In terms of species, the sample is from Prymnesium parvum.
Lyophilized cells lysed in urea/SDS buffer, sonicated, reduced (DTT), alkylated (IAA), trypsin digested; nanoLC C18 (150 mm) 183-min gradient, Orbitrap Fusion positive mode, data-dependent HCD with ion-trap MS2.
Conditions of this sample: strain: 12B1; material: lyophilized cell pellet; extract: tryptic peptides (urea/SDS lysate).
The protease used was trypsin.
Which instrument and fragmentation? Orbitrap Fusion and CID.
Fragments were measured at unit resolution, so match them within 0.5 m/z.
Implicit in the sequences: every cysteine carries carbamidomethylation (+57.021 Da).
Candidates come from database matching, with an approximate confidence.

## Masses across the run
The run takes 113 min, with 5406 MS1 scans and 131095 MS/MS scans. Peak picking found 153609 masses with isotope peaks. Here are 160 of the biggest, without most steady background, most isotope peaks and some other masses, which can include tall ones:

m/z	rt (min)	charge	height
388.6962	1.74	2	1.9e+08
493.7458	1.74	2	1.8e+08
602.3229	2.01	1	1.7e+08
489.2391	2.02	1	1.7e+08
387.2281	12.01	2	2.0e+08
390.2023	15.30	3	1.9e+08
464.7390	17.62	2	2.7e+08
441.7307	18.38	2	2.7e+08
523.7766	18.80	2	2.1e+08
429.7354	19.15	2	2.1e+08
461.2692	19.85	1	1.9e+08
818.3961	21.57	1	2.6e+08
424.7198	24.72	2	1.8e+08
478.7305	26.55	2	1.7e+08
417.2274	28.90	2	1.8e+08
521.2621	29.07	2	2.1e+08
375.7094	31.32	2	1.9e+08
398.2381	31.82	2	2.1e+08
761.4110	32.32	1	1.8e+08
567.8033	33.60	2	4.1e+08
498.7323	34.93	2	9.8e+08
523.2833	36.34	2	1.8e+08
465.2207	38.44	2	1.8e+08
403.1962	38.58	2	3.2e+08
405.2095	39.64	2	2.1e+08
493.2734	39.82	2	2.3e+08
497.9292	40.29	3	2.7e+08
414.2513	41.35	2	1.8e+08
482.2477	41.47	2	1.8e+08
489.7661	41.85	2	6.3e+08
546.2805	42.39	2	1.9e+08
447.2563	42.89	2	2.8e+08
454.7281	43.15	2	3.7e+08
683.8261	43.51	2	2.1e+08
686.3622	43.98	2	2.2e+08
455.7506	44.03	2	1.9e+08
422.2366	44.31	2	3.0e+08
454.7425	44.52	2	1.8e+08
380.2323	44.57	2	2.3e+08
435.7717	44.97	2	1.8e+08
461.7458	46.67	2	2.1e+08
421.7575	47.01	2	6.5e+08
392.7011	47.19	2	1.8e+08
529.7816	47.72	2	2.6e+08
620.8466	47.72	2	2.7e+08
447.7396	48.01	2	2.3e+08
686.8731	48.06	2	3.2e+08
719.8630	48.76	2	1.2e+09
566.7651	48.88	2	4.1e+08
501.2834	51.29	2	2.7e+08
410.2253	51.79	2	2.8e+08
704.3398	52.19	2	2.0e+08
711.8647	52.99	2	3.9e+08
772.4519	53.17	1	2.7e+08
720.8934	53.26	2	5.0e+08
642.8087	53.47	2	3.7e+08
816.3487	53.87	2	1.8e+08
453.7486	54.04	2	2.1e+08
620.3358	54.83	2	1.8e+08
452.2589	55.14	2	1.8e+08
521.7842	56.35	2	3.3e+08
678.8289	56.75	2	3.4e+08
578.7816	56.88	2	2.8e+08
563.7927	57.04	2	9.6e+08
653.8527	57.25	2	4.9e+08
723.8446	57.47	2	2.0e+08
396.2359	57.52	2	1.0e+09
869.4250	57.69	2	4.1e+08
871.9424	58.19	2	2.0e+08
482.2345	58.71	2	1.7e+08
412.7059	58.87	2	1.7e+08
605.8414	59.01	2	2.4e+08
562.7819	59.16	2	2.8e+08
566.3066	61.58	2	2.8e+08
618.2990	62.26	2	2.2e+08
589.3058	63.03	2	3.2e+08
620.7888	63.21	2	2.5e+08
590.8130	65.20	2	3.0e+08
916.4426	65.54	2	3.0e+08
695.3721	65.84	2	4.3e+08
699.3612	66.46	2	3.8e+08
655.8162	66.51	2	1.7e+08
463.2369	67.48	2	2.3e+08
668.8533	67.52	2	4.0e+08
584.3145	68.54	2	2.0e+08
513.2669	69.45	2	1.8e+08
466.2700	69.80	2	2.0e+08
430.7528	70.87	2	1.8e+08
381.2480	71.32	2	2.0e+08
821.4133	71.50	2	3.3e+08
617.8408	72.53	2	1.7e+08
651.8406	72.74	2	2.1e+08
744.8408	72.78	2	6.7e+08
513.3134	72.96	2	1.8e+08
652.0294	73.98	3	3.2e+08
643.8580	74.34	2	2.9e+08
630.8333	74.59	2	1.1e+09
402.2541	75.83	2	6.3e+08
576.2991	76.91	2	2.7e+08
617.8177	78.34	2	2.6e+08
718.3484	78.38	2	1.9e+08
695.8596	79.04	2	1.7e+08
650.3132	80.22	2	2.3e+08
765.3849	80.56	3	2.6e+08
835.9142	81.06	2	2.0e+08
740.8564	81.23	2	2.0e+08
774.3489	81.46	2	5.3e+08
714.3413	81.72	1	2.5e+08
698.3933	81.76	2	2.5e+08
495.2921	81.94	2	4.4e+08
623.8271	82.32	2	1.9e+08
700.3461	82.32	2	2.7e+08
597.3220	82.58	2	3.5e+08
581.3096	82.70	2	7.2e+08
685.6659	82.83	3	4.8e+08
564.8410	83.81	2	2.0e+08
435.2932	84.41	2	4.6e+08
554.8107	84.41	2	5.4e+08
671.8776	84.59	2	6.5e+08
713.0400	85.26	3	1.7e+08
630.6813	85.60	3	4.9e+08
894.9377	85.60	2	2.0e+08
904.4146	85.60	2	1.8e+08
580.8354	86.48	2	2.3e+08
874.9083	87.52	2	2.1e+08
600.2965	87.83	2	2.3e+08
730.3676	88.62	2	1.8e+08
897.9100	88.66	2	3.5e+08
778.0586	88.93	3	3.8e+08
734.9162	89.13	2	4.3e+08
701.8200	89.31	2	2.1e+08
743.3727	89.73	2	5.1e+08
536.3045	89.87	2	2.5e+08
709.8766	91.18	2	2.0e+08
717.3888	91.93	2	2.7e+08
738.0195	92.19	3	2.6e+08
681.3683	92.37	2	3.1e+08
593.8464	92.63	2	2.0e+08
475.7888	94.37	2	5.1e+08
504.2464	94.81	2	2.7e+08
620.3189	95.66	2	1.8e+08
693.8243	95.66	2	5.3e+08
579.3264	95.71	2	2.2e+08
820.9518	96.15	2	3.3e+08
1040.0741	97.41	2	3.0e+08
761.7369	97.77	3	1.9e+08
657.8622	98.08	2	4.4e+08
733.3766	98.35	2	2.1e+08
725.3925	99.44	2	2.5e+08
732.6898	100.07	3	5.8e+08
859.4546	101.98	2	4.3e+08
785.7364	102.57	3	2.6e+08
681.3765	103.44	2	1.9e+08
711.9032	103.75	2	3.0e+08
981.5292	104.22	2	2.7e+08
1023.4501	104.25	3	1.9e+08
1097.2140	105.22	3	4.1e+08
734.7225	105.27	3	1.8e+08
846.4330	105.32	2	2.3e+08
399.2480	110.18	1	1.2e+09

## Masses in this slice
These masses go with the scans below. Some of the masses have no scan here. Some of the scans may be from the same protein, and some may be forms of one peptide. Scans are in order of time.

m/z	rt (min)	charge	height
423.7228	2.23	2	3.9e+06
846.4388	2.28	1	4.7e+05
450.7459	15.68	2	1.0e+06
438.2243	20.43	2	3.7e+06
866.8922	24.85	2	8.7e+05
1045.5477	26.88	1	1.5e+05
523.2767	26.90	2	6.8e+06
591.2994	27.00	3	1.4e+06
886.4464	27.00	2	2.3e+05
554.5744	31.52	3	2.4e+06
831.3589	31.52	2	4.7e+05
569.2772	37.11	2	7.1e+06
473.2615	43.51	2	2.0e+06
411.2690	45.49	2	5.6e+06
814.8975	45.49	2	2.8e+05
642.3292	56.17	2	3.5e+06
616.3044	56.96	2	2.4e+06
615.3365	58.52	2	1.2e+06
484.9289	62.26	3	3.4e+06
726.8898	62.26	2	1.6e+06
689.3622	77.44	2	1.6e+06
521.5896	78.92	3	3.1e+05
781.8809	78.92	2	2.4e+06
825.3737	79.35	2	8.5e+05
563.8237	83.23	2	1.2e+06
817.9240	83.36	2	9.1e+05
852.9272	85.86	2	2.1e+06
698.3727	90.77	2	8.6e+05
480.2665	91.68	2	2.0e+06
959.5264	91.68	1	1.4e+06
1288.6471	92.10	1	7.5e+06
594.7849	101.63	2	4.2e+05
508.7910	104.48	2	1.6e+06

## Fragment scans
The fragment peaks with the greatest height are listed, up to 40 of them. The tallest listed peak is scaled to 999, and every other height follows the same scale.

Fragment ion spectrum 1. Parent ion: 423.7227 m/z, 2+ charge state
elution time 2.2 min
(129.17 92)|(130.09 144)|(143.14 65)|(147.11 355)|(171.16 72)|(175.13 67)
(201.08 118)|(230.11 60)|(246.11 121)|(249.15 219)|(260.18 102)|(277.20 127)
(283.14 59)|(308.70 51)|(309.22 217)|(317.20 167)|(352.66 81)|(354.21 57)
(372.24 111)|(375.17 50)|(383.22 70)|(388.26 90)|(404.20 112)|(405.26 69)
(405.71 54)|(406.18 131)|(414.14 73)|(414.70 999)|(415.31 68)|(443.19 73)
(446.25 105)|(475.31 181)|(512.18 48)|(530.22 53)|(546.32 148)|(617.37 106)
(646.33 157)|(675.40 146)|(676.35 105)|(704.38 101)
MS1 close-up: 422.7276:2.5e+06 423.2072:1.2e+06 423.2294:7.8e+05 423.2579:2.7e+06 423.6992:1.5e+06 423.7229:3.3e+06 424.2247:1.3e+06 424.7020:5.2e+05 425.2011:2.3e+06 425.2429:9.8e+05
Ranking:
* AASAAASAAR 0.99
Assigned peaks: 143.14 b2; 175.13 y1; 230.11 b3; 246.11 y2; 283.14 b4-H2O; 309.22 y7++; 317.20 y3; 352.66 y8++; 354.21 b5-H2O; 372.24 b5; 388.26 y9++; 404.20 y4; 414.70 precursor-H2O++; 443.19 b6; 475.31 y5; 512.18 b7-H2O; 530.22 b7; 546.32 y6; 617.37 y7; 704.38 y8

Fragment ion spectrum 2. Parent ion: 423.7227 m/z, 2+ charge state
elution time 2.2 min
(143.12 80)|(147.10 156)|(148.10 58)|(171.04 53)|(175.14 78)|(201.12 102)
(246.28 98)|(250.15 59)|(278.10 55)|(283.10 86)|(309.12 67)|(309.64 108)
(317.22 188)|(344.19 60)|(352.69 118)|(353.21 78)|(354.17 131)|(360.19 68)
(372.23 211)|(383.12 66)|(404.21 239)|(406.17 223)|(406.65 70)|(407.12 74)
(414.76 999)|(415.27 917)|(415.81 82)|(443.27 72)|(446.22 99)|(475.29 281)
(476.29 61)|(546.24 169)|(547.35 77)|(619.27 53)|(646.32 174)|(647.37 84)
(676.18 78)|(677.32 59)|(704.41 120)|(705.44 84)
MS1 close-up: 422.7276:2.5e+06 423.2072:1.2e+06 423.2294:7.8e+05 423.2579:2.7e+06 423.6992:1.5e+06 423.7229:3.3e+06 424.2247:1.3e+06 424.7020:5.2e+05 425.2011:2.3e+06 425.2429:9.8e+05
Same precursor as scan 1 and at about the same time. Shared peaks include scan 1's y2, y3, y4, y5, y6, y7++, y8 and y8++.
Ranking:
* AASAAASAAR 0.99
Assigned peaks: 143.12 b2; 175.14 y1; 246.28 y2; 283.10 b4-H2O; 309.12 y7++; 317.22 y3; 352.69 y8++; 354.17 b5-H2O; 372.23 b5; 404.21 y4; 414.76 precursor-H2O++; 443.27 b6; 475.29 y5; 476.29 y5 M+1; 546.24 y6; 547.35 y6 M+1; 704.41 y8

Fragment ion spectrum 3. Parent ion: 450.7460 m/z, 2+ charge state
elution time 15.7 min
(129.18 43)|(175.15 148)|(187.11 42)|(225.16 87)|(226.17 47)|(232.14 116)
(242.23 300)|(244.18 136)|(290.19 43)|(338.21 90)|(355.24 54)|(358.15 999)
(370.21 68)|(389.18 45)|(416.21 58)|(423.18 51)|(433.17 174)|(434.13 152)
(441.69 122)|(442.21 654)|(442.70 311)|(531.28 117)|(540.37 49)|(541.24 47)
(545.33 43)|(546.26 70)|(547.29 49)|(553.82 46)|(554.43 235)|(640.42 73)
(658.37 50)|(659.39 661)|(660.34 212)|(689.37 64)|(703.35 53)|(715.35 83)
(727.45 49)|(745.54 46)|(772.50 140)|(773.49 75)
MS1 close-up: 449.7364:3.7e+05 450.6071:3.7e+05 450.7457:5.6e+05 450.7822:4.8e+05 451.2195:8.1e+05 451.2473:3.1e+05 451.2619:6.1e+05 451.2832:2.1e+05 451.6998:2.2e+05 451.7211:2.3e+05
Ranking:
* LQQAAVDR 0.99
Assigned peaks: 175.15 y1; 225.16 b2-NH3; 242.23 b2; 290.19 y2; 370.21 b3; 389.18 y3; 423.18 b4-H2O; 442.21 precursor-H2O++; 442.70 precursor-NH3++; 531.28 y5; 659.39 y6; 660.34 y6 M+1

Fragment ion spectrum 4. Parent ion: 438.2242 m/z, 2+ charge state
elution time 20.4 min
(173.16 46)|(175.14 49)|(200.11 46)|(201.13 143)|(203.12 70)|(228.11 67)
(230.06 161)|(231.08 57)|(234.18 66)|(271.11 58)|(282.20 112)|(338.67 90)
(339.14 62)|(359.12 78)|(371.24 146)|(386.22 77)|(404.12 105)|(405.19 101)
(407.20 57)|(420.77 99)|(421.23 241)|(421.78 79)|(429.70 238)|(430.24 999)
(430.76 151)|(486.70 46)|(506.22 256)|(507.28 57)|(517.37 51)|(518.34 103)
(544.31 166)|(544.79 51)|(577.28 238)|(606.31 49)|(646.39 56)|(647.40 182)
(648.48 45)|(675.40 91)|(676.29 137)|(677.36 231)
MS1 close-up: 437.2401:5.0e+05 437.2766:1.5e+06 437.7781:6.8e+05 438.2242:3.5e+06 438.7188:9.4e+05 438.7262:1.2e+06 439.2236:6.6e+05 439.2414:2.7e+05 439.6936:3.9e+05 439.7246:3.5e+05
Ranking: no reliable match

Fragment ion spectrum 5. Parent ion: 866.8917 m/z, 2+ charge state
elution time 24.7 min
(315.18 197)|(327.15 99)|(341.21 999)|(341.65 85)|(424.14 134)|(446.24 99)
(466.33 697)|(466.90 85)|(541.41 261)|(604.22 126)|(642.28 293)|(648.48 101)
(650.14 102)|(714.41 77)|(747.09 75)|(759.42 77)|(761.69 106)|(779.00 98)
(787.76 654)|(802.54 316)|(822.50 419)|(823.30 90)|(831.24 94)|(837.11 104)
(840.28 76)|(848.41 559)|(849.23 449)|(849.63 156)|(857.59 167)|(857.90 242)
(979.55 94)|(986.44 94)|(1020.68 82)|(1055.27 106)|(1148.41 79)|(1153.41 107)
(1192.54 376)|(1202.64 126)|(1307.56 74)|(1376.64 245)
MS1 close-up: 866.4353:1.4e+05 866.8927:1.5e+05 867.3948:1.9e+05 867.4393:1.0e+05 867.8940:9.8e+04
Ranking:
* SAPTSSSEEGSATPEPAK 0.99
Assigned peaks: 315.18 y3; 541.41 y5; 642.28 y6; 747.09 b8; 779.00 y16-H2O++; 787.76 y16++; 840.28 y9-NH3; 857.59 y9; 857.90 precursor-H2O++; 986.44 y10; 1020.68 b11; 1192.54 b13; 1202.64 y12; 1376.64 y14

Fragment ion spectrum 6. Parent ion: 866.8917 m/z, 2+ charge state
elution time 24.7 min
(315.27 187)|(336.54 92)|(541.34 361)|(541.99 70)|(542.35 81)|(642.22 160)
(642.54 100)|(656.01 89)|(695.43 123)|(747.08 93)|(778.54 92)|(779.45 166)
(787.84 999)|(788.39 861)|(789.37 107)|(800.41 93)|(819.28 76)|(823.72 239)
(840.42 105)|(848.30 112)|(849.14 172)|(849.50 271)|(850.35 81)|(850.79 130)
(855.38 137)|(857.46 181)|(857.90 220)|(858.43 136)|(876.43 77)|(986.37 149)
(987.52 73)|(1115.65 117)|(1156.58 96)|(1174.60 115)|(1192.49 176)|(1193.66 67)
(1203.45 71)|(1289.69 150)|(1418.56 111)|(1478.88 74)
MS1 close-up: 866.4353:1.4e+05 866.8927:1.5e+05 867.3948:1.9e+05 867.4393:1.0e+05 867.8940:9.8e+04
The same precursor as scan 5 and at about the same time. Recurring here: scan 5's b13, y3, y5, y6, y9, y10 and y16++.
Ranking:
* SAPTSSSEEGSATPEPAK 0.99
Assigned peaks: 315.27 y3; 541.34 y5; 642.22 y6; 695.43 y7-H2O; 787.84 y16++; 800.41 y8; 823.72 y17++; 840.42 y9-NH3; 857.46 y9; 857.90 precursor-H2O++; 876.43 b9; 986.37 y10; 987.52 y10 M+1; 1115.65 y11; 1174.60 b13-H2O; 1192.49 b13; 1193.66 b13 M+1; 1289.69 y13 or b14; 1418.56 b15

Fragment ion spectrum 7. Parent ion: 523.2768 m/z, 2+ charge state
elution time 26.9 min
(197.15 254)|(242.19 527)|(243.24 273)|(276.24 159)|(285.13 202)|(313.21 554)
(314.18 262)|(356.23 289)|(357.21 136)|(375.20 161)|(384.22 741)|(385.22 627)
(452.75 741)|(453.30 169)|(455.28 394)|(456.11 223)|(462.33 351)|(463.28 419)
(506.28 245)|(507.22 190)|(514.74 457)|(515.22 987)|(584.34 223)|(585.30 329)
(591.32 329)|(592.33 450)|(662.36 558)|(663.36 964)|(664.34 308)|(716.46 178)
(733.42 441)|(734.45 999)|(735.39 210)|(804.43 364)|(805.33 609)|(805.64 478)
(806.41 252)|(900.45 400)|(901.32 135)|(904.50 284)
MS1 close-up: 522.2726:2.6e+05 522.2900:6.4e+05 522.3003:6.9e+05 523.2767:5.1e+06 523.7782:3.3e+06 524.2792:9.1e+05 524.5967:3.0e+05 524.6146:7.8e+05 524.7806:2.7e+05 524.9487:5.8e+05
Ranking:
* AAVAAAESVEK 0.99
Assigned peaks: 242.19 b3; 276.24 y2; 285.13 a4; 313.21 b4; 356.23 a5; 375.20 y3; 384.22 b5; 455.28 b6; 462.33 y4; 584.34 b7; 591.32 y5; 662.36 y6; 716.46 y7-NH3; 733.42 y7; 804.43 y8

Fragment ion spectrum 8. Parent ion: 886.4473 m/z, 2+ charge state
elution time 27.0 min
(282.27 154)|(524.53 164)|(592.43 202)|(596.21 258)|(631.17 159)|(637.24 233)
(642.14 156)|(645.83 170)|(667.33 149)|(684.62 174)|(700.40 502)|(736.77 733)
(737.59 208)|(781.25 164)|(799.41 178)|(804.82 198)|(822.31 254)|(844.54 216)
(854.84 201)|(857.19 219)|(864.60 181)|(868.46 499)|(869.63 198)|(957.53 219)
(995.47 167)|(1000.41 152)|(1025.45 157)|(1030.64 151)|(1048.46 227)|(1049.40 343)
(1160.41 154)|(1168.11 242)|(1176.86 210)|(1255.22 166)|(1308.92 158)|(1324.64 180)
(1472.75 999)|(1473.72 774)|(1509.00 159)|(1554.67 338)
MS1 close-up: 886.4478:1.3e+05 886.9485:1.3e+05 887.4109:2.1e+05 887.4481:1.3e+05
Ranking:
* GGGKPGAAQGSGSEISNVAK 0.90
Assigned peaks: 282.27 b4-H2O; 596.21 b8; 631.17 y6; 736.77 y16++; 781.25 b10; 868.46 b11; 869.63 b11 M+1; 995.47 b13-NH3; 1048.46 y11; 1324.64 b16-NH3; 1472.75 y16; 1473.72 y16 M+1; 1554.67 b18

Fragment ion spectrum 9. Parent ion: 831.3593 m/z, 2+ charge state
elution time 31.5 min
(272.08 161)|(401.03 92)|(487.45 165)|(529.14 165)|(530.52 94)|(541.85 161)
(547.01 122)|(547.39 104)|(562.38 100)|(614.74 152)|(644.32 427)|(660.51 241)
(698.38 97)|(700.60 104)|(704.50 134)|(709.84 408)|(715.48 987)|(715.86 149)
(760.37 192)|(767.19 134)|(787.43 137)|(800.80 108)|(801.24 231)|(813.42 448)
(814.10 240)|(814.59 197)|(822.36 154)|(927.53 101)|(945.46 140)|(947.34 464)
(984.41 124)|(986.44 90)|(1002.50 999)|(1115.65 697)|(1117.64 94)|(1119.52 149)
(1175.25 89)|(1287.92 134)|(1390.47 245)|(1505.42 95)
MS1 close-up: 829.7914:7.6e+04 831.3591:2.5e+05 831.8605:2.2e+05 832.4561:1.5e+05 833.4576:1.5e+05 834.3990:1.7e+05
Ranking:
* AGDMGDLGDDGGNSKPR 0.99
Assigned peaks: 272.08 y2; 487.45 y4; 529.14 b6-H2O; 547.39 b6; 644.32 y13++; 660.51 b7; 698.38 y7-NH3; 709.84 y14++; 715.48 y7; 813.42 y8-NH3; 822.36 precursor-H2O++; 927.53 y9-H2O; 945.46 y9; 947.34 b10; 986.44 b11-H2O; 1002.50 y10; 1115.65 y11; 1287.92 y13; 1390.47 b15

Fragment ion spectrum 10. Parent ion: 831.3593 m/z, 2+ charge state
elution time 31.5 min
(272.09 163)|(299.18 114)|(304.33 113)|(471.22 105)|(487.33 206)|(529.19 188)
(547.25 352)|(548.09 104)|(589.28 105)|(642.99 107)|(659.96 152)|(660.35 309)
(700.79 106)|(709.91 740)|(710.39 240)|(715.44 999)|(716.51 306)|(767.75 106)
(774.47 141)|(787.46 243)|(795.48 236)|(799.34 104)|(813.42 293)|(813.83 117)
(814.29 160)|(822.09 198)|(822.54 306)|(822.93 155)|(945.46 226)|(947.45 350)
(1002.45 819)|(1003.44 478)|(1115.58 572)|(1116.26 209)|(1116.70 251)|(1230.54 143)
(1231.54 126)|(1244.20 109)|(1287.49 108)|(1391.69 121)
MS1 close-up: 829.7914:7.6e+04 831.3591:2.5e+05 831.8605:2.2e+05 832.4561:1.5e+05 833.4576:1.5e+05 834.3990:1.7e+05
The same precursor as scan 9 and at about the same time. Shared peaks include that scan's y2, y4, y7, y9, y10, y11, y13 and y14++.
Ranking:
* AGDMGDLGDDGGNSKPR 0.99
Assigned peaks: 272.09 y2; 487.33 y4; 529.19 b6-H2O; 547.25 b6; 548.09 b6 M+1; 660.35 b7; 709.91 y14++; 715.44 y7; 716.51 y7 M+1; 813.42 y8-NH3; 822.54 precursor-H2O++; 945.46 y9; 947.45 b10; 1002.45 y10; 1003.44 y10 M+1; 1115.58 y11; 1230.54 y12; 1231.54 y12 M+1; 1287.49 y13

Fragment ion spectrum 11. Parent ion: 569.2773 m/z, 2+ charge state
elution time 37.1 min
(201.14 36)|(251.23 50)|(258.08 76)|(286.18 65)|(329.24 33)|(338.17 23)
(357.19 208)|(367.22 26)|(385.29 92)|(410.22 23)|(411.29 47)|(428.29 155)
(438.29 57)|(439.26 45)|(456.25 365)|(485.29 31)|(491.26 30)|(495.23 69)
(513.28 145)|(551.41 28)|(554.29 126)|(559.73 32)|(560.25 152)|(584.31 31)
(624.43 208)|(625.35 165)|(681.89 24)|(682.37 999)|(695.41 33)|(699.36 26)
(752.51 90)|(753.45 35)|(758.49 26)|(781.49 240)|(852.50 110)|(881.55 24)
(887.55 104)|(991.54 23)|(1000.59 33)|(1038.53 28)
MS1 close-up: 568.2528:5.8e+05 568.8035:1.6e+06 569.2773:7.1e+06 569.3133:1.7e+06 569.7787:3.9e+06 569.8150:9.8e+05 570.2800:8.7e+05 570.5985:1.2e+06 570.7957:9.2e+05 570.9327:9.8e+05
Ranking:
* VGEAVGADTYR 0.99
Assigned peaks: 258.08 a3; 286.18 b3; 329.24 a4; 338.17 y2; 357.19 b4; 428.29 a5; 438.29 b5-H2O; 456.25 b5; 485.29 a6; 491.26 y9++; 495.23 b6-H2O; 513.28 b6; 554.29 y4; 560.25 precursor-H2O++; 584.31 b7; 625.35 y5; 682.37 y6; 699.36 b8; 781.49 y7; 852.50 y8; 1038.53 y10

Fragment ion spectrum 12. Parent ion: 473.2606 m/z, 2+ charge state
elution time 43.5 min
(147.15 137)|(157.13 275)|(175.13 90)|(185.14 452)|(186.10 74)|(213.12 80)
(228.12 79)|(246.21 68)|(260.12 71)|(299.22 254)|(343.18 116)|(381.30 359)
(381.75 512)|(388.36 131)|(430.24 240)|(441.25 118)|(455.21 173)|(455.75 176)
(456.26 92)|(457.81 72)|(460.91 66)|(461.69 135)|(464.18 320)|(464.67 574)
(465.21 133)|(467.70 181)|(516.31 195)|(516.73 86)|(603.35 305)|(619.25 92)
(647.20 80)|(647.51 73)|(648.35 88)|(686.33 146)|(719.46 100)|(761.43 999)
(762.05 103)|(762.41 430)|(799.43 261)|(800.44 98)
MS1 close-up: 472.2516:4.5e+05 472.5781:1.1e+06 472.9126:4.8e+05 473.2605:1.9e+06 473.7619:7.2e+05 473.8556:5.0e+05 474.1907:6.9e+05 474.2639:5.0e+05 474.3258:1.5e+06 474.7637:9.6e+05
Ranking:
* ALNMQQIK 0.99
Assigned peaks: 147.15 y1; 157.13 a2; 185.14 b2; 260.12 y2; 299.22 b3; 381.30 y6++; 388.36 y3; 430.24 b4; 464.67 precursor-H2O++; 516.31 y4; 647.51 y5; 686.33 b6; 761.43 y6; 799.43 b7; 800.44 b7 M+1

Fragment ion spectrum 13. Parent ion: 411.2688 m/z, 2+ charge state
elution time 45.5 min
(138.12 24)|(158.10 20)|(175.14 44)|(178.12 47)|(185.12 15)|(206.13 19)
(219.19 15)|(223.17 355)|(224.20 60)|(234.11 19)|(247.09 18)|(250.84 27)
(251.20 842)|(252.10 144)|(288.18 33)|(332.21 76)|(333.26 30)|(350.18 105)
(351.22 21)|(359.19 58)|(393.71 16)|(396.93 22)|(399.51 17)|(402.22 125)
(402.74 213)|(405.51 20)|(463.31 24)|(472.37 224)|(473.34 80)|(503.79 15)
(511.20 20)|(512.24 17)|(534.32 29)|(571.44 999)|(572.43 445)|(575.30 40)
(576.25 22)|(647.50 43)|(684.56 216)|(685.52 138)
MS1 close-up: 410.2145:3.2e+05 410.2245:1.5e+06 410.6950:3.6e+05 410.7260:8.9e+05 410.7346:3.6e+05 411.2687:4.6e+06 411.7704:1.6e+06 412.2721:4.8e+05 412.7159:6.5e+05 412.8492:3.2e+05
Ranking:
* HLVLAIR 0.70
* HLVLALR 0.30
The sequence fits with Ile and with Leu.
Assigned peaks (best match): 175.14 y1; 223.17 a2; 251.20 b2; 288.18 y2; 332.21 b3-H2O; 350.18 b3; 351.22 b3 M+1; 359.19 y3; 402.22 precursor-H2O++; 463.31 b4; 472.37 y4; 473.34 y4 M+1; 534.32 b5; 571.44 y5; 572.43 y5 M+1; 647.50 b6; 684.56 y6

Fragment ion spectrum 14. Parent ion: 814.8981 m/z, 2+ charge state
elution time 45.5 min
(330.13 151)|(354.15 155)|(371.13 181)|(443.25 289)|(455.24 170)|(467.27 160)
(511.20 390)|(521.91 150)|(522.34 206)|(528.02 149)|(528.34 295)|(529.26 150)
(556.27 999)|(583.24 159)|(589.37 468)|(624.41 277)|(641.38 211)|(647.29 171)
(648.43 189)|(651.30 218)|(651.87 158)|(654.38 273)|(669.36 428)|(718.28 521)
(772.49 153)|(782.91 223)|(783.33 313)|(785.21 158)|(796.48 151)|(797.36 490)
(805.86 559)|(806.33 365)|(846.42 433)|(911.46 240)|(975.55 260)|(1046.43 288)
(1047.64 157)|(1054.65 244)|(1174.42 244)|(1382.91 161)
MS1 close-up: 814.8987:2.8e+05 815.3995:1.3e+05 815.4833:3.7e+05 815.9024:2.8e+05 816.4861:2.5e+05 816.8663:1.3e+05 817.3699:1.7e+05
Ranking:
* AAALQGAAEGAANEGTAR 0.90
Assigned peaks: 330.13 y3-NH3; 455.24 b5; 583.24 b7; 647.29 y6; 651.87 y14++; 654.38 b8; 718.28 y7; 783.33 b9; 805.86 precursor-H2O++; 846.42 y9; 911.46 b11; 975.55 y10; 1046.43 y11; 1174.42 y13

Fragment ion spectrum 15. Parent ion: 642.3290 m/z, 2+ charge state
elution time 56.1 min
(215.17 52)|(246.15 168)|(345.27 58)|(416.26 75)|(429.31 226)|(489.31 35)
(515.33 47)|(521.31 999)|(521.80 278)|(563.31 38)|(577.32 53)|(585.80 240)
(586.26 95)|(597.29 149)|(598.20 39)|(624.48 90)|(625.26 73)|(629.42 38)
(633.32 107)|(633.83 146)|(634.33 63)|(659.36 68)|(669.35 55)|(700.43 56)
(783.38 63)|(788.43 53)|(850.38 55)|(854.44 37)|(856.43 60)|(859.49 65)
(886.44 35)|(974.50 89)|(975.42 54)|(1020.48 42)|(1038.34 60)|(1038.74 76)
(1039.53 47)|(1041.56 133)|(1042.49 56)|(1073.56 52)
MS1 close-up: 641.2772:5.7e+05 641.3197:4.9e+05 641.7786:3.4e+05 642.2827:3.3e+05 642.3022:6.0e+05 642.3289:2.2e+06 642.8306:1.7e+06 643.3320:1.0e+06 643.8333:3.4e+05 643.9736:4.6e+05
Ranking:
* IPVDAEGIQDAR 0.99
Assigned peaks: 246.15 y2; 489.31 y4; 585.80 y11++; 597.29 a6; 633.32 precursor-H2O++; 659.36 y6; 788.43 y7; 859.49 y8; 974.50 y9; 975.42 y9 M+1; 1020.48 b10-H2O; 1038.34 b10; 1073.56 y10

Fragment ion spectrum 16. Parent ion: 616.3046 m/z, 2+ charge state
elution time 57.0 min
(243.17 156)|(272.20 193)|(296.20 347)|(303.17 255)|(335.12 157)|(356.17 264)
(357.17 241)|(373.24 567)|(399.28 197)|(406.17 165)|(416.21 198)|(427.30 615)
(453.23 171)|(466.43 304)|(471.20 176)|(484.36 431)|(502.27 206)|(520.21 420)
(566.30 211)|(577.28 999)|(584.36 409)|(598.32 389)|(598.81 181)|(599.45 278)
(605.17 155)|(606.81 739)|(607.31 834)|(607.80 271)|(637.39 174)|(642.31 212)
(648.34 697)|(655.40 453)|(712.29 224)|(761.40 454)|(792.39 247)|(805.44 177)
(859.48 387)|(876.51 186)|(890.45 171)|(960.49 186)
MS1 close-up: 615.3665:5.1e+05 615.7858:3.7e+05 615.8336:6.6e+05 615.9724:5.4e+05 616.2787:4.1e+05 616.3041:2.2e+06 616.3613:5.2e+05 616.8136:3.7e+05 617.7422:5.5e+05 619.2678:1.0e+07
Ranking:
* EVLELAGNACR 0.99
Assigned peaks: 335.12 y2; 406.17 y3; 453.23 b4-H2O; 471.20 b4; 502.27 y4-H2O or y9++; 520.21 y4; 566.30 b5-H2O; 577.28 y5; 584.36 b5; 607.31 precursor-H2O++; 637.39 b6-H2O; 648.34 y6; 655.40 b6; 712.29 b7; 761.40 y7; 890.45 y8

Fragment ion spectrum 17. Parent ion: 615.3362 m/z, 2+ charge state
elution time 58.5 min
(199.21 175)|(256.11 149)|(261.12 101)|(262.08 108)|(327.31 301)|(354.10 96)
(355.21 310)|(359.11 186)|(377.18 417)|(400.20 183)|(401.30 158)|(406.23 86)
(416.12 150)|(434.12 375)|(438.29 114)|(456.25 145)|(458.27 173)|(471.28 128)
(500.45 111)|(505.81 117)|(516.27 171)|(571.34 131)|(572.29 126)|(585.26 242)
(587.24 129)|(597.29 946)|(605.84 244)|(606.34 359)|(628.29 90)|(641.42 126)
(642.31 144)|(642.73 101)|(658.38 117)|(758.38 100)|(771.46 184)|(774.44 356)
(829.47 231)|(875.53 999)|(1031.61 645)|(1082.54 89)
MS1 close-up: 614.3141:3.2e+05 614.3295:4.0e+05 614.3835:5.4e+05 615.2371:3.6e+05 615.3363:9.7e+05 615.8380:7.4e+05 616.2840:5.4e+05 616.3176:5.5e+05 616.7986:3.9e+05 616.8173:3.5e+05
Ranking:
* VVGVTGDLAAEAK 0.99
Assigned peaks: 199.21 b2; 256.11 b3; 327.31 a4; 355.21 b4; 400.20 y4-H2O; 438.29 b5-H2O; 456.25 b5; 471.28 y5-H2O; 516.27 y11++; 606.34 precursor-H2O++; 628.29 b7; 774.44 y8; 875.53 y9; 1031.61 y11

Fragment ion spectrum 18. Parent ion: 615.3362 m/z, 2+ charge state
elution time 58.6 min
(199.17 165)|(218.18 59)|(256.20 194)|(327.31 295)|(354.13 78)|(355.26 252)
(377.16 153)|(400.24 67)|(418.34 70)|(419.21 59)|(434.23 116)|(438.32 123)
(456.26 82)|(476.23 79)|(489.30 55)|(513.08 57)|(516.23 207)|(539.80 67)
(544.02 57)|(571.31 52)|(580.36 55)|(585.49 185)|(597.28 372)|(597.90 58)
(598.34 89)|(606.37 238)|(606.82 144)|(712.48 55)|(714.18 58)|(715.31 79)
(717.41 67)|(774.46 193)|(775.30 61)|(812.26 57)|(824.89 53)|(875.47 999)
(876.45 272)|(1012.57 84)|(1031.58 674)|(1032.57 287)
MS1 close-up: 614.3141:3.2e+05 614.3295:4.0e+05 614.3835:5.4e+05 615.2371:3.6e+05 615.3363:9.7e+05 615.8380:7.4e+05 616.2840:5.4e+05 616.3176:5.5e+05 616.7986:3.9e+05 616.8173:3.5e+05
Same precursor as scan 17 and at about the same time. Recurring here: that scan's b2, b3, b4, b5, y8, y9, y11 and y11++.
Ranking:
* VVGVTGDLAAEAK 0.99
Assigned peaks: 199.17 b2; 218.18 y2; 256.20 b3; 327.31 a4; 355.26 b4; 400.24 y4-H2O; 418.34 y4; 438.32 b5-H2O; 456.26 b5; 489.30 y5; 516.23 y11++; 606.37 precursor-H2O++; 717.41 y7; 774.46 y8; 775.30 y8 M+1; 875.47 y9; 876.45 y9 M+1; 1012.57 b11; 1031.58 y11; 1032.57 y11 M+1

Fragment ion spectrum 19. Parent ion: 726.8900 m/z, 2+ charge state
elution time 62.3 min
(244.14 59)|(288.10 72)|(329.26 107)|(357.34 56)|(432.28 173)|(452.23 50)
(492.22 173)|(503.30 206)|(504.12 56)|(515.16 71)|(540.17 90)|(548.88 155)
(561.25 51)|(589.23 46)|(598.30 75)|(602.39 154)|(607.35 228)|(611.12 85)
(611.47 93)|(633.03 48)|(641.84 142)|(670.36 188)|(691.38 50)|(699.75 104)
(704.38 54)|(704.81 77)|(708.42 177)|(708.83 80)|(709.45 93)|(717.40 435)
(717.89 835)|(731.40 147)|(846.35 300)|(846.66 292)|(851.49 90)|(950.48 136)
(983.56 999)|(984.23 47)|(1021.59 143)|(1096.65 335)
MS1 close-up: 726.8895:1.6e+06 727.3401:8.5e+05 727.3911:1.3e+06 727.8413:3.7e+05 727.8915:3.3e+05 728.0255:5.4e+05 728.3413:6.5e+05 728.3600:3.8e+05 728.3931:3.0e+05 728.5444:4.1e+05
Ranking:
* IGSVLHDEVAGSLR 0.99
Assigned peaks: 288.10 y2; 329.26 a4; 432.28 y4; 452.23 b5-H2O; 492.22 y9++; 503.30 y5; 504.12 y5 M+1; 548.88 y10++; 598.30 y11++; 602.39 y6; 607.35 b6; 633.03 y12-H2O++; 641.84 y12++; 670.36 y13++; 704.38 b7-H2O; 717.89 precursor-H2O++; 731.40 y7; 846.35 y8; 851.49 b8; 950.48 b9; 983.56 y9; 1021.59 b10; 1096.65 y10

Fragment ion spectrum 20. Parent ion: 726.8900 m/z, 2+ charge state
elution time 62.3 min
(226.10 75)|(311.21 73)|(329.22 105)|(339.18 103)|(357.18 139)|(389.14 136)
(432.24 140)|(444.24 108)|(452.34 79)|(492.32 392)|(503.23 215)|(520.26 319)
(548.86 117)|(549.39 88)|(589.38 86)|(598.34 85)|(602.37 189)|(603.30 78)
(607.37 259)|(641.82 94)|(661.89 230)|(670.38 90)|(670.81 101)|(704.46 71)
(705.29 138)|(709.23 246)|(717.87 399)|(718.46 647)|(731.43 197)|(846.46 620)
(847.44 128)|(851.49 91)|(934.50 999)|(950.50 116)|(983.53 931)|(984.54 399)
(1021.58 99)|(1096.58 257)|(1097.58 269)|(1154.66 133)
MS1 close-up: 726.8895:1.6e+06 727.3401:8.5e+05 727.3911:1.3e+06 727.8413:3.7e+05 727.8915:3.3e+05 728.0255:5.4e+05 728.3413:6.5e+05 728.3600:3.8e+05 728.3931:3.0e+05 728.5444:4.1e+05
Same precursor as scan 19 and at about the same time. The peaks in common include that scan's y8, y9, y9++, y10, y10++, y11++, y12++ and y13++.
Ranking:
* IGSVLHDEVAGSLR 0.99
Assigned peaks: 329.22 a4; 339.18 b4-H2O; 357.18 b4; 432.24 y4; 452.34 b5-H2O; 492.32 y9++; 503.23 y5; 548.86 y10++; 589.38 b6-H2O; 598.34 y11++; 602.37 y6; 603.30 y6 M+1; 607.37 b6; 641.82 y12++; 670.81 y13++; 704.46 b7-H2O; 717.87 precursor-H2O++; 731.43 y7; 846.46 y8; 847.44 y8 M+1; 851.49 b8; 950.50 b9; 983.53 y9; 984.54 y9 M+1; 1021.58 b10; 1096.58 y10

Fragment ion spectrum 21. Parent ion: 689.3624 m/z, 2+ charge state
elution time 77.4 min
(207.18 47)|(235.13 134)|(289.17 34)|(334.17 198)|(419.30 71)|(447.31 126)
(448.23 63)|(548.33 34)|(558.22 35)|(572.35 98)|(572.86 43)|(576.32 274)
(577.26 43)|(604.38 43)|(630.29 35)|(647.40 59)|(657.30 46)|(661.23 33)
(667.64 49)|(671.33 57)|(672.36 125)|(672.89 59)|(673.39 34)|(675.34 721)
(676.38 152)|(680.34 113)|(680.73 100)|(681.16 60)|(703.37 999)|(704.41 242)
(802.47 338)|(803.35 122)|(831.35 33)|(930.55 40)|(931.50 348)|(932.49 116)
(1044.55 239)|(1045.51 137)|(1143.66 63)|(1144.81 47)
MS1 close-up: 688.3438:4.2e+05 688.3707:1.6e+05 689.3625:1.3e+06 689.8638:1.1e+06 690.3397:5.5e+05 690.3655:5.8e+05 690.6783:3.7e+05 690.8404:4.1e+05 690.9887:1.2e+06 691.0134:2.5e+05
Ranking:
* YAVLEVPGTVDSK 0.99
Assigned peaks: 207.18 a2; 235.13 b2; 334.17 b3; 419.30 a4; 447.31 b4; 448.23 y4; 548.33 a5; 558.22 b5-H2O; 572.35 y11++; 576.32 b5; 577.26 b5 M+1; 647.40 a6; 657.30 b6-H2O; 675.34 b6; 676.38 b6 M+1; 680.34 precursor-H2O++; 703.37 y7; 704.41 y7 M+1; 802.47 y8; 803.35 y8 M+1; 930.55 b9; 931.50 y9; 932.49 y9 M+1; 1044.55 y10; 1045.51 y10 M+1; 1143.66 y11; 1144.81 y11 M+1

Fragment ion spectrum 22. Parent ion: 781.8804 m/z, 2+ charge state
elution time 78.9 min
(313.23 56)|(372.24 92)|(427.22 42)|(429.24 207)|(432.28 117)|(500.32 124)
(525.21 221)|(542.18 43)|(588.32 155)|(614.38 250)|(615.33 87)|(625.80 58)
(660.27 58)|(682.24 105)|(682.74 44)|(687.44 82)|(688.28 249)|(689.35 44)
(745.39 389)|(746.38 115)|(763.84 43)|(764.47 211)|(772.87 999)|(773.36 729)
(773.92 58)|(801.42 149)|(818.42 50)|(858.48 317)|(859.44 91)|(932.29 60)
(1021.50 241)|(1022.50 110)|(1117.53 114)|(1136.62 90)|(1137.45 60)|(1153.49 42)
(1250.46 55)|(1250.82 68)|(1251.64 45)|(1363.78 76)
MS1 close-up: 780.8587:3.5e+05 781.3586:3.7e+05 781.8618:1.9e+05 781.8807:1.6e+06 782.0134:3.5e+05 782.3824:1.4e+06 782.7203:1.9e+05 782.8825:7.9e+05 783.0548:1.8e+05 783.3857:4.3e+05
Ranking:
* QALNDYLMNAGPGAK 0.99
Assigned peaks: 313.23 b3; 372.24 y4; 427.22 b4; 429.24 y5; 500.32 y6; 525.21 b5-NH3; 542.18 b5; 614.38 y7; 615.33 y7 M+1; 625.80 y12++; 682.24 y13++; 687.44 b6-H2O; 688.28 b6-NH3; 689.35 b6-NH3 M+1; 745.39 y8; 746.38 y8 M+1; 772.87 precursor-H2O++; 801.42 b7-NH3; 818.42 b7; 858.48 y9; 859.44 y9 M+1; 1021.50 y10; 1022.50 y10 M+1; 1117.53 b10-NH3; 1136.62 y11; 1137.45 y11 M+1; 1363.78 y13

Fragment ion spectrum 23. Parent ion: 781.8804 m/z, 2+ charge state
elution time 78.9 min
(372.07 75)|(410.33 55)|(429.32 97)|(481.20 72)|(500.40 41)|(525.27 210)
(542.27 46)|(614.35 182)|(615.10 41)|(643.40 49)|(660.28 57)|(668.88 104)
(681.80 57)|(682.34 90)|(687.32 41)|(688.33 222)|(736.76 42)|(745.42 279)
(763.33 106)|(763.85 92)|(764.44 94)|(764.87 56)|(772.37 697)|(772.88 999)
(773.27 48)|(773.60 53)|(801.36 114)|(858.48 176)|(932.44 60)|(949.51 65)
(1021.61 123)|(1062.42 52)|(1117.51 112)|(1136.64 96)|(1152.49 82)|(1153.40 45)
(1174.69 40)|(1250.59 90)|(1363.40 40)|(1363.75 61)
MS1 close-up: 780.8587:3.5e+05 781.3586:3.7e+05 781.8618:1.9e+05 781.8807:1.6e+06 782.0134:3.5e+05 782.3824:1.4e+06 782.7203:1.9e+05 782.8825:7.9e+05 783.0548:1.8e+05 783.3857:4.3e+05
Same precursor as scan 22 and at about the same time. The peaks in common include that scan's y6, y7, y8, y9, y10, y11, y13 and y13++.
Ranking:
* QALNDYLMNAGPGAK 0.99
Assigned peaks: 410.33 b4-NH3; 429.32 y5; 500.40 y6; 525.27 b5-NH3; 542.27 b5; 614.35 y7; 682.34 y13++; 687.32 b6-H2O; 688.33 b6-NH3; 745.42 y8; 772.88 precursor-H2O++; 801.36 b7-NH3; 858.48 y9; 932.44 b8-NH3; 949.51 b8; 1021.61 y10; 1117.51 b10-NH3; 1136.64 y11; 1174.69 b11-NH3; 1250.59 y12; 1363.75 y13

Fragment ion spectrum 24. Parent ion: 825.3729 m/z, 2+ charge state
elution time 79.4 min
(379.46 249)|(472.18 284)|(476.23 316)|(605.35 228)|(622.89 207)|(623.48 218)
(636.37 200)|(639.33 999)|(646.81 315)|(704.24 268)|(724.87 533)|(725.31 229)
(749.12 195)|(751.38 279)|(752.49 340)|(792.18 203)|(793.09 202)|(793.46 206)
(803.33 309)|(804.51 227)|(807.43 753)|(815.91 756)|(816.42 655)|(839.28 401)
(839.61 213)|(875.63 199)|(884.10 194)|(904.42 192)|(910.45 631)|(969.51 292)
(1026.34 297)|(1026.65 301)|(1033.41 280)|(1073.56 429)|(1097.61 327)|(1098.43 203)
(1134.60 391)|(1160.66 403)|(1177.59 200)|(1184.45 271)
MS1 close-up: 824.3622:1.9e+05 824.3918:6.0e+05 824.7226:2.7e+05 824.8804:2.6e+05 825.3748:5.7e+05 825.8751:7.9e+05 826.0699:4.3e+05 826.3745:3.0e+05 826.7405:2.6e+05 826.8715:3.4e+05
Ranking:
* EMTQSYASIYSDVR 0.99
Assigned peaks: 472.18 b4-H2O; 476.23 y4; 639.33 y5; 752.49 y6; 815.91 precursor-H2O++; 839.28 y7; 910.45 y8; 1073.56 y9; 1160.66 y10

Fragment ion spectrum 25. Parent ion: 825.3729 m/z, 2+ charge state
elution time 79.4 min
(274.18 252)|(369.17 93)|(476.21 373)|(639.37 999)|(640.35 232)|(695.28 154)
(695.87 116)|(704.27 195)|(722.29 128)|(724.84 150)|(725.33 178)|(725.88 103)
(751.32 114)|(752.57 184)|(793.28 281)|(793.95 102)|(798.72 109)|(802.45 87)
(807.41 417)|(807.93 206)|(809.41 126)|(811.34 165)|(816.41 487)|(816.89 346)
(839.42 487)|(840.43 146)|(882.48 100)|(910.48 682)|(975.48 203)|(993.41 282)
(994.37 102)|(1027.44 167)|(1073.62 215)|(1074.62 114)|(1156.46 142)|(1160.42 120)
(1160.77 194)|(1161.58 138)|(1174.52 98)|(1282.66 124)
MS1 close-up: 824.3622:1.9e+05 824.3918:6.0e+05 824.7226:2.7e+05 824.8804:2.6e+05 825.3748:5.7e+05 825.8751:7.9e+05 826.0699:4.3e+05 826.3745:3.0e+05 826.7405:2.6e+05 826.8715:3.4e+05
Same precursor as scan 24 and at about the same time. Recurring here: scan 24's y4, y5, y7, y8 and y9.
Ranking:
* EMTQSYASIYSDVR 0.99
Assigned peaks: 274.18 y2; 476.21 y4; 639.37 y5; 640.35 y5 M+1; 695.28 y12++; 722.29 b6-H2O; 793.28 b7-H2O; 811.34 b7; 816.41 precursor-H2O++; 839.42 y7; 840.43 y7 M+1; 910.48 y8; 993.41 b9-H2O; 994.37 b9-H2O M+1; 1073.62 y9; 1074.62 y9 M+1; 1156.46 b10-H2O; 1174.52 b10

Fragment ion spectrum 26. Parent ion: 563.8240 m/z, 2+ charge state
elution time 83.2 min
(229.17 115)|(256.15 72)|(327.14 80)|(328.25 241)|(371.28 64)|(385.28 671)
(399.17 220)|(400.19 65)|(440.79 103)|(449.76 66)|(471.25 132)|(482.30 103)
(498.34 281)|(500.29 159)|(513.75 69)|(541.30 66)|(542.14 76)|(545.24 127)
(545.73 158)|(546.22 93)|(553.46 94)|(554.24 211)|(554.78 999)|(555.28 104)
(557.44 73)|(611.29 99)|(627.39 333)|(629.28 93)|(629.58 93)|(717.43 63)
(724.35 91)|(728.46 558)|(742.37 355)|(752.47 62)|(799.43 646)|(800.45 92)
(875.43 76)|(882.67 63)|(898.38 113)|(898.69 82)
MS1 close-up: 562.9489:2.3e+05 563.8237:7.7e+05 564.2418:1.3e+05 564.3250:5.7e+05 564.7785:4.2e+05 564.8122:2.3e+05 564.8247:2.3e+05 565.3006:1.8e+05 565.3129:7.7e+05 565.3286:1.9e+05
Ranking:
* LDVATELPLR 0.99
Assigned peaks: 229.17 b2; 328.25 b3; 371.28 a4; 385.28 y3; 399.17 b4; 440.79 y8-H2O++; 449.76 y8++; 482.30 b5-H2O; 498.34 y4; 500.29 b5; 554.78 precursor-H2O++; 611.29 b6-H2O; 627.39 y5; 629.28 b6; 724.35 b7-H2O; 728.46 y6; 742.37 b7; 799.43 y7; 800.45 y7 M+1; 898.69 y8

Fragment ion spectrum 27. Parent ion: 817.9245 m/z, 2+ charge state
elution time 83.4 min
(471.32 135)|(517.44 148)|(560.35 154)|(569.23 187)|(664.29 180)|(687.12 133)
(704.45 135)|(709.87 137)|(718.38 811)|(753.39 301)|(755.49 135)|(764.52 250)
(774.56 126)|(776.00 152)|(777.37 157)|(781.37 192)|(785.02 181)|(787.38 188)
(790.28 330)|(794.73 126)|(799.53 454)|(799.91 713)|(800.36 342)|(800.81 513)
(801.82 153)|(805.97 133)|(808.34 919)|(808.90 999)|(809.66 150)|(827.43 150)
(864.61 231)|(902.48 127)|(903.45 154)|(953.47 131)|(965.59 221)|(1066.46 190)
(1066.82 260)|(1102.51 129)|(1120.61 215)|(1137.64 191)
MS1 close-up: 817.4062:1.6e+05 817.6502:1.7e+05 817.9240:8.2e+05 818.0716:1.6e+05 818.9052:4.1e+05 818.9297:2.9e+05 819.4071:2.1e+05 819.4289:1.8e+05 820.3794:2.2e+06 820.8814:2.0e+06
Ranking:
* AGAPNSATTSIFSGVVR 0.99
Assigned peaks: 517.44 y5; 569.23 b7; 664.29 y6; 718.38 y14++; 753.39 b9-H2O; 777.37 y7; 808.90 precursor-H2O++; 864.61 y8; 953.47 b11-H2O; 965.59 y9; 1066.82 y10; 1120.61 y11-NH3; 1137.64 y11

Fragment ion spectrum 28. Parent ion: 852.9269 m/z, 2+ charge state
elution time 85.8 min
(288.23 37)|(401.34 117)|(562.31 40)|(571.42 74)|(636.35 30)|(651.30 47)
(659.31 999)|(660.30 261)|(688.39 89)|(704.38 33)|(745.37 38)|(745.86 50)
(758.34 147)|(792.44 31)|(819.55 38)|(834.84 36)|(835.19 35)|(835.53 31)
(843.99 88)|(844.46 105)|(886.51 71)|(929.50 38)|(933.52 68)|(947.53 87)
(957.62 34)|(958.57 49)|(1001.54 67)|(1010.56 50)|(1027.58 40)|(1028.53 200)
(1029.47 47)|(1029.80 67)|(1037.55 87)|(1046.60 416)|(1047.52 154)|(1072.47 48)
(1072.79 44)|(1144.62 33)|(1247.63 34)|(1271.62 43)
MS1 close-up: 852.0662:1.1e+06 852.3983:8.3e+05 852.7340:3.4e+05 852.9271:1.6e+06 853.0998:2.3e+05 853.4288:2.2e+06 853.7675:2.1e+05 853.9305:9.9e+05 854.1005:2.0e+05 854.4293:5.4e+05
Ranking:
* TLSFAIADGAVPSNEGR 0.90
Assigned peaks: 562.31 y5; 659.31 y6; 660.30 y6 M+1; 704.38 b7; 745.86 y15++; 758.34 y7; 819.55 b8; 843.99 precursor-H2O++; 886.51 y9; 929.50 b10-H2O; 947.53 b10; 1001.54 y10; 1028.53 b11-H2O; 1029.47 b11-H2O M+1; 1046.60 b11; 1047.52 b11 M+1; 1072.47 y11

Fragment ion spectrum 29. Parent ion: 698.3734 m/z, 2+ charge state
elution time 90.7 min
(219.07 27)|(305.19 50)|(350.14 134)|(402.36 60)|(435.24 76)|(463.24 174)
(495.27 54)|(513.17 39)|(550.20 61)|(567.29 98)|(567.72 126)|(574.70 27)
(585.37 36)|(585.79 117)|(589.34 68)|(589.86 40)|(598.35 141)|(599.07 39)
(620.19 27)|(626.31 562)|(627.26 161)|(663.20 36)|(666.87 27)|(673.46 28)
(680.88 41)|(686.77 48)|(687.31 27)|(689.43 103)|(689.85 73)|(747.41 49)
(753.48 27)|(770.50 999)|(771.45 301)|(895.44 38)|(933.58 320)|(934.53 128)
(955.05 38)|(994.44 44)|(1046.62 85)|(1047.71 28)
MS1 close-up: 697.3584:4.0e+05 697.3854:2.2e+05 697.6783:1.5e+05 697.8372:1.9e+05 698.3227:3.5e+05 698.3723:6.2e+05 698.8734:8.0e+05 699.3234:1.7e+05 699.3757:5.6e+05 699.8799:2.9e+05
Ranking:
* FAMLYPTAVVQR 0.99
Assigned peaks: 219.07 b2; 350.14 b3; 402.36 y3; 435.24 a4; 463.24 b4; 589.34 y10++; 598.35 a5; 626.31 b5; 627.26 b5 M+1; 673.46 y6; 689.43 precursor-H2O++; 753.48 y7-NH3; 770.50 y7; 771.45 y7 M+1; 895.44 b8; 933.58 y8; 934.53 y8 M+1; 994.44 b9; 1046.62 y9; 1047.71 y9 M+1

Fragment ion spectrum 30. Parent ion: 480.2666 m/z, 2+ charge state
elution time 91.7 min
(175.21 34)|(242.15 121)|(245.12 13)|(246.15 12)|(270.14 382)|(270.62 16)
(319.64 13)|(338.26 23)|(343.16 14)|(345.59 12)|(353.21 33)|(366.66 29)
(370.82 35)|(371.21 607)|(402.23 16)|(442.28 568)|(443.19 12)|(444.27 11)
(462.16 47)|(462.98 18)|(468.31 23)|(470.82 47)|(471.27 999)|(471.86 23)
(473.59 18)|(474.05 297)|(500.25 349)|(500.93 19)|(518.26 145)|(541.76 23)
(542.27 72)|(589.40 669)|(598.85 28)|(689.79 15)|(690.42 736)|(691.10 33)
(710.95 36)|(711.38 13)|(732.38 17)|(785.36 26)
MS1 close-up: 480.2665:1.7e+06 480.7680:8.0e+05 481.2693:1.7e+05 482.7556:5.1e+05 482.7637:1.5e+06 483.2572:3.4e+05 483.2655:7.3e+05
Ranking:
* (+27.99)-AGLTFPVAR 0.85
Assigned peaks: 175.21 y1; 242.15 a3; 270.14 b3; 353.21 b4-H2O; 371.21 b4; 442.28 y4; 443.19 y4 M+1; 471.27 precursor-H2O++; 500.25 b5-H2O; 518.26 b5; 589.40 y5; 690.42 y6; 785.36 b8

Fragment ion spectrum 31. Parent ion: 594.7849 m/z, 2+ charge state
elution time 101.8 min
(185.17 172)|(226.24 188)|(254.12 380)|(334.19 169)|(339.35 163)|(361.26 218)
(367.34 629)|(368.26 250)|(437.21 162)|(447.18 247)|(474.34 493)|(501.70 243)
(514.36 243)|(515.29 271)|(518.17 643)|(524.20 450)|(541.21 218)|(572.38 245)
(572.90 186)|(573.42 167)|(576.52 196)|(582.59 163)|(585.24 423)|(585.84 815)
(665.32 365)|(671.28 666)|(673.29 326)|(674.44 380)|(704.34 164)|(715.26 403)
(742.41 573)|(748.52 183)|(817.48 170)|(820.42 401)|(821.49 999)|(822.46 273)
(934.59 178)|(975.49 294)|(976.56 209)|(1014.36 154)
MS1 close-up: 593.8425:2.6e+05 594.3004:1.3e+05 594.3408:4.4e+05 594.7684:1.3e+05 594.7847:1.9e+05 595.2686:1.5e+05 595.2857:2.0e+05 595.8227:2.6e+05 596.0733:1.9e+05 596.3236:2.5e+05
Ranking:
* GEFLAFSDFR 0.99
Assigned peaks: 334.19 b3; 437.21 y3; 447.18 b4; 501.70 y8++; 518.17 b5; 524.20 y4; 585.84 precursor-H2O++; 665.32 b6; 671.28 y5; 742.41 y6; 1014.36 b9

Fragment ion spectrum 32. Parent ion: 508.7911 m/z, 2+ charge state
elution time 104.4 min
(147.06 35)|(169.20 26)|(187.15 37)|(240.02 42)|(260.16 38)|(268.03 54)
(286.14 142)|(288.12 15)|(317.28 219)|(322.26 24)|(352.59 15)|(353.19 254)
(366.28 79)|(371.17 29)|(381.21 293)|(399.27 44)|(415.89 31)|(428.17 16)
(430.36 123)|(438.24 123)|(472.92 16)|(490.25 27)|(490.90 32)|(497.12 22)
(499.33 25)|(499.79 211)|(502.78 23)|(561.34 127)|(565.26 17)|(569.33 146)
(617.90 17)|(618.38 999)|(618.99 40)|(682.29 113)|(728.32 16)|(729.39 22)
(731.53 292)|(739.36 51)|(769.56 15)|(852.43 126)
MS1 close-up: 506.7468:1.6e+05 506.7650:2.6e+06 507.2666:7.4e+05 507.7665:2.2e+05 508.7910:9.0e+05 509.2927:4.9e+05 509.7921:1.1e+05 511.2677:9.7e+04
Ranking:
* EGVLGMLGLK 0.99
Assigned peaks: 147.06 y1; 169.20 b2-H2O; 187.15 b2; 260.16 y2; 268.03 b3-H2O; 286.14 b3; 317.28 y3; 366.28 y7++; 371.17 a4; 381.21 b4-H2O; 399.27 b4; 415.89 y8++; 430.36 y4; 438.24 b5-H2O; 499.79 precursor-H2O++; 561.34 y5; 569.33 b6-H2O; 618.38 y6; 682.29 b7-H2O; 729.39 a8; 731.53 y7; 739.36 b8-H2O; 852.43 b9-H2O

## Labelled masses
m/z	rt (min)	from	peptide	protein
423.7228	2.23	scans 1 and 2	AASAAASAAR	Uncharacterized protein (A0AB34J5M2)
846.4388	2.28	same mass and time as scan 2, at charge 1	AASAAASAAR	Uncharacterized protein (A0AB34J5M2)
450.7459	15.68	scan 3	LQQAAVDR	Alanine--tRNA ligase (A0AB34JQC2)
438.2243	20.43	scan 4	not assigned	-
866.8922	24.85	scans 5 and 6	SAPTSSSEEGSATPEPAK	5'-nucleotidase (A0AB34IDD7)
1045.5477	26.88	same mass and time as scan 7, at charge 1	AAVAAAESVEK	Uncharacterized protein (A0AB34J5M2)
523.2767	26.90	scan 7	AAVAAAESVEK	Uncharacterized protein (A0AB34J5M2)
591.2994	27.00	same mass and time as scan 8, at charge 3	GGGKPGAAQGSGSEISNVAK	Alanine--tRNA ligase (A0AB34JQC2)
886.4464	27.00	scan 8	GGGKPGAAQGSGSEISNVAK	Alanine--tRNA ligase (A0AB34JQC2)
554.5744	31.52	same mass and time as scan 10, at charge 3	AGDMGDLGDDGGNSKPR	Uncharacterized protein (A0AB34J5M2)
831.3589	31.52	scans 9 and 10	AGDMGDLGDDGGNSKPR	Uncharacterized protein (A0AB34J5M2)
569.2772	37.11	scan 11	VGEAVGADTYR	Amino acid transporter transmembrane domain-containing protein (A0AB34ITL8)
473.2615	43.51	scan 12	ALNMQQIK	5'-nucleotidase (A0AB34IDD7)
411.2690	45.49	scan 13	HLVLAIR (I or L uncertain)	Histone H2A (A0AB34JUP3)
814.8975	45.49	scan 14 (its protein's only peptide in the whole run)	AAALQGAAEGAANEGTAR	Uncharacterized protein (A0AB34JMY3) (rests on one peptide)
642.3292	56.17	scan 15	IPVDAEGIQDAR	Alanine--tRNA ligase (A0AB34JQC2)
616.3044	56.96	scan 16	EVLELAGNACR	Histone H2A (A0AB34JUP3)
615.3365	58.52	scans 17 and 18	VVGVTGDLAAEAK	Alanine--tRNA ligase (A0AB34JQC2)
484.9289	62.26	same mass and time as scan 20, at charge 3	IGSVLHDEVAGSLR	Uncharacterized protein (A0AB34J5M2)
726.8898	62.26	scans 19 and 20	IGSVLHDEVAGSLR	Uncharacterized protein (A0AB34J5M2)
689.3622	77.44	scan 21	YAVLEVPGTVDSK	Alanine--tRNA ligase (A0AB34JQC2)
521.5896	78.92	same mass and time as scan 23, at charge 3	QALNDYLMNAGPGAK	Uncharacterized protein (A0AB34J5M2)
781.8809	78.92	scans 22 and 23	QALNDYLMNAGPGAK	Uncharacterized protein (A0AB34J5M2)
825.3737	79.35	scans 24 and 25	EMTQSYASIYSDVR	5'-nucleotidase (A0AB34IDD7)
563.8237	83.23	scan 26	LDVATELPLR	Alpha,alpha-trehalose-phosphate synthase (UDP-forming) (A0AB34IVF4)
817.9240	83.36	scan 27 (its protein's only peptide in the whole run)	AGAPNSATTSIFSGVVR	NAD-dependent epimerase/dehydratase domain-containing protein (A0AB34JFV9) (rests on one peptide)
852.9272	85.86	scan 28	TLSFAIADGAVPSNEGR	Alanine--tRNA ligase (A0AB34JQC2)
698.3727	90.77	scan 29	FAMLYPTAVVQR	Alpha,alpha-trehalose-phosphate synthase (UDP-forming) (A0AB34IVF4)
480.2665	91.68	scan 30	(+27.99)-AGLTFPVAR	Histone H2A (A0AB34JUP3)
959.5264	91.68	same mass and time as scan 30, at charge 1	(+27.99)-AGLTFPVAR	Histone H2A (A0AB34JUP3)
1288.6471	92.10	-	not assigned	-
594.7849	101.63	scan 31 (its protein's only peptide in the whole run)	GEFLAFSDFR	EF-hand domain-containing protein (A0AB34IC03) (rests on one peptide)
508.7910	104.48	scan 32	EGVLGMLGLK	Amino acid transporter transmembrane domain-containing protein (A0AB34ITL8)

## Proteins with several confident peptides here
- Scans 1, 2, 7, 9, 10, 19, 20, 22 and 23: 5 peptides of Uncharacterized protein (AB1Y20_005371, A0AB34J5M2). These scans cover residues 49-98 and 105-121 of its 274 residues.
- Scans 3, 8, 15, 17, 18, 21 and 28: 6 peptides of Alanine--tRNA ligase (AB1Y20_019130, A0AB34JQC2). These scans cover residues 308-324, 749-761, 778-789, 830-837, 856-868 and 928-947 of its 961 residues.
- Scans 5, 6, 12, 24 and 25: 3 peptides of 5'-nucleotidase (AB1Y20_014542, A0AB34IDD7). These scans cover residues 62-79, 90-97 and 230-243 of its 560 residues.
- Scans 11 and 32: 2 peptides of Amino acid transporter transmembrane domain-containing protein (AB1Y20_007150, A0AB34ITL8). These scans cover residues 122-132 and 372-381 of its 474 residues.
- Scans 13, 16 and 30: 3 peptides of Histone H2A (AB1Y20_020828, A0AB34JUP3). These scans cover residues 20-28, 60-70 and 81-87 of its 131 residues.
- Scans 26 and 29: 2 peptides of Alpha,alpha-trehalose-phosphate synthase (UDP-forming) (AB1Y20_007584, A0AB34IVF4). These scans cover residues 593-602 and 978-989 of its 1298 residues.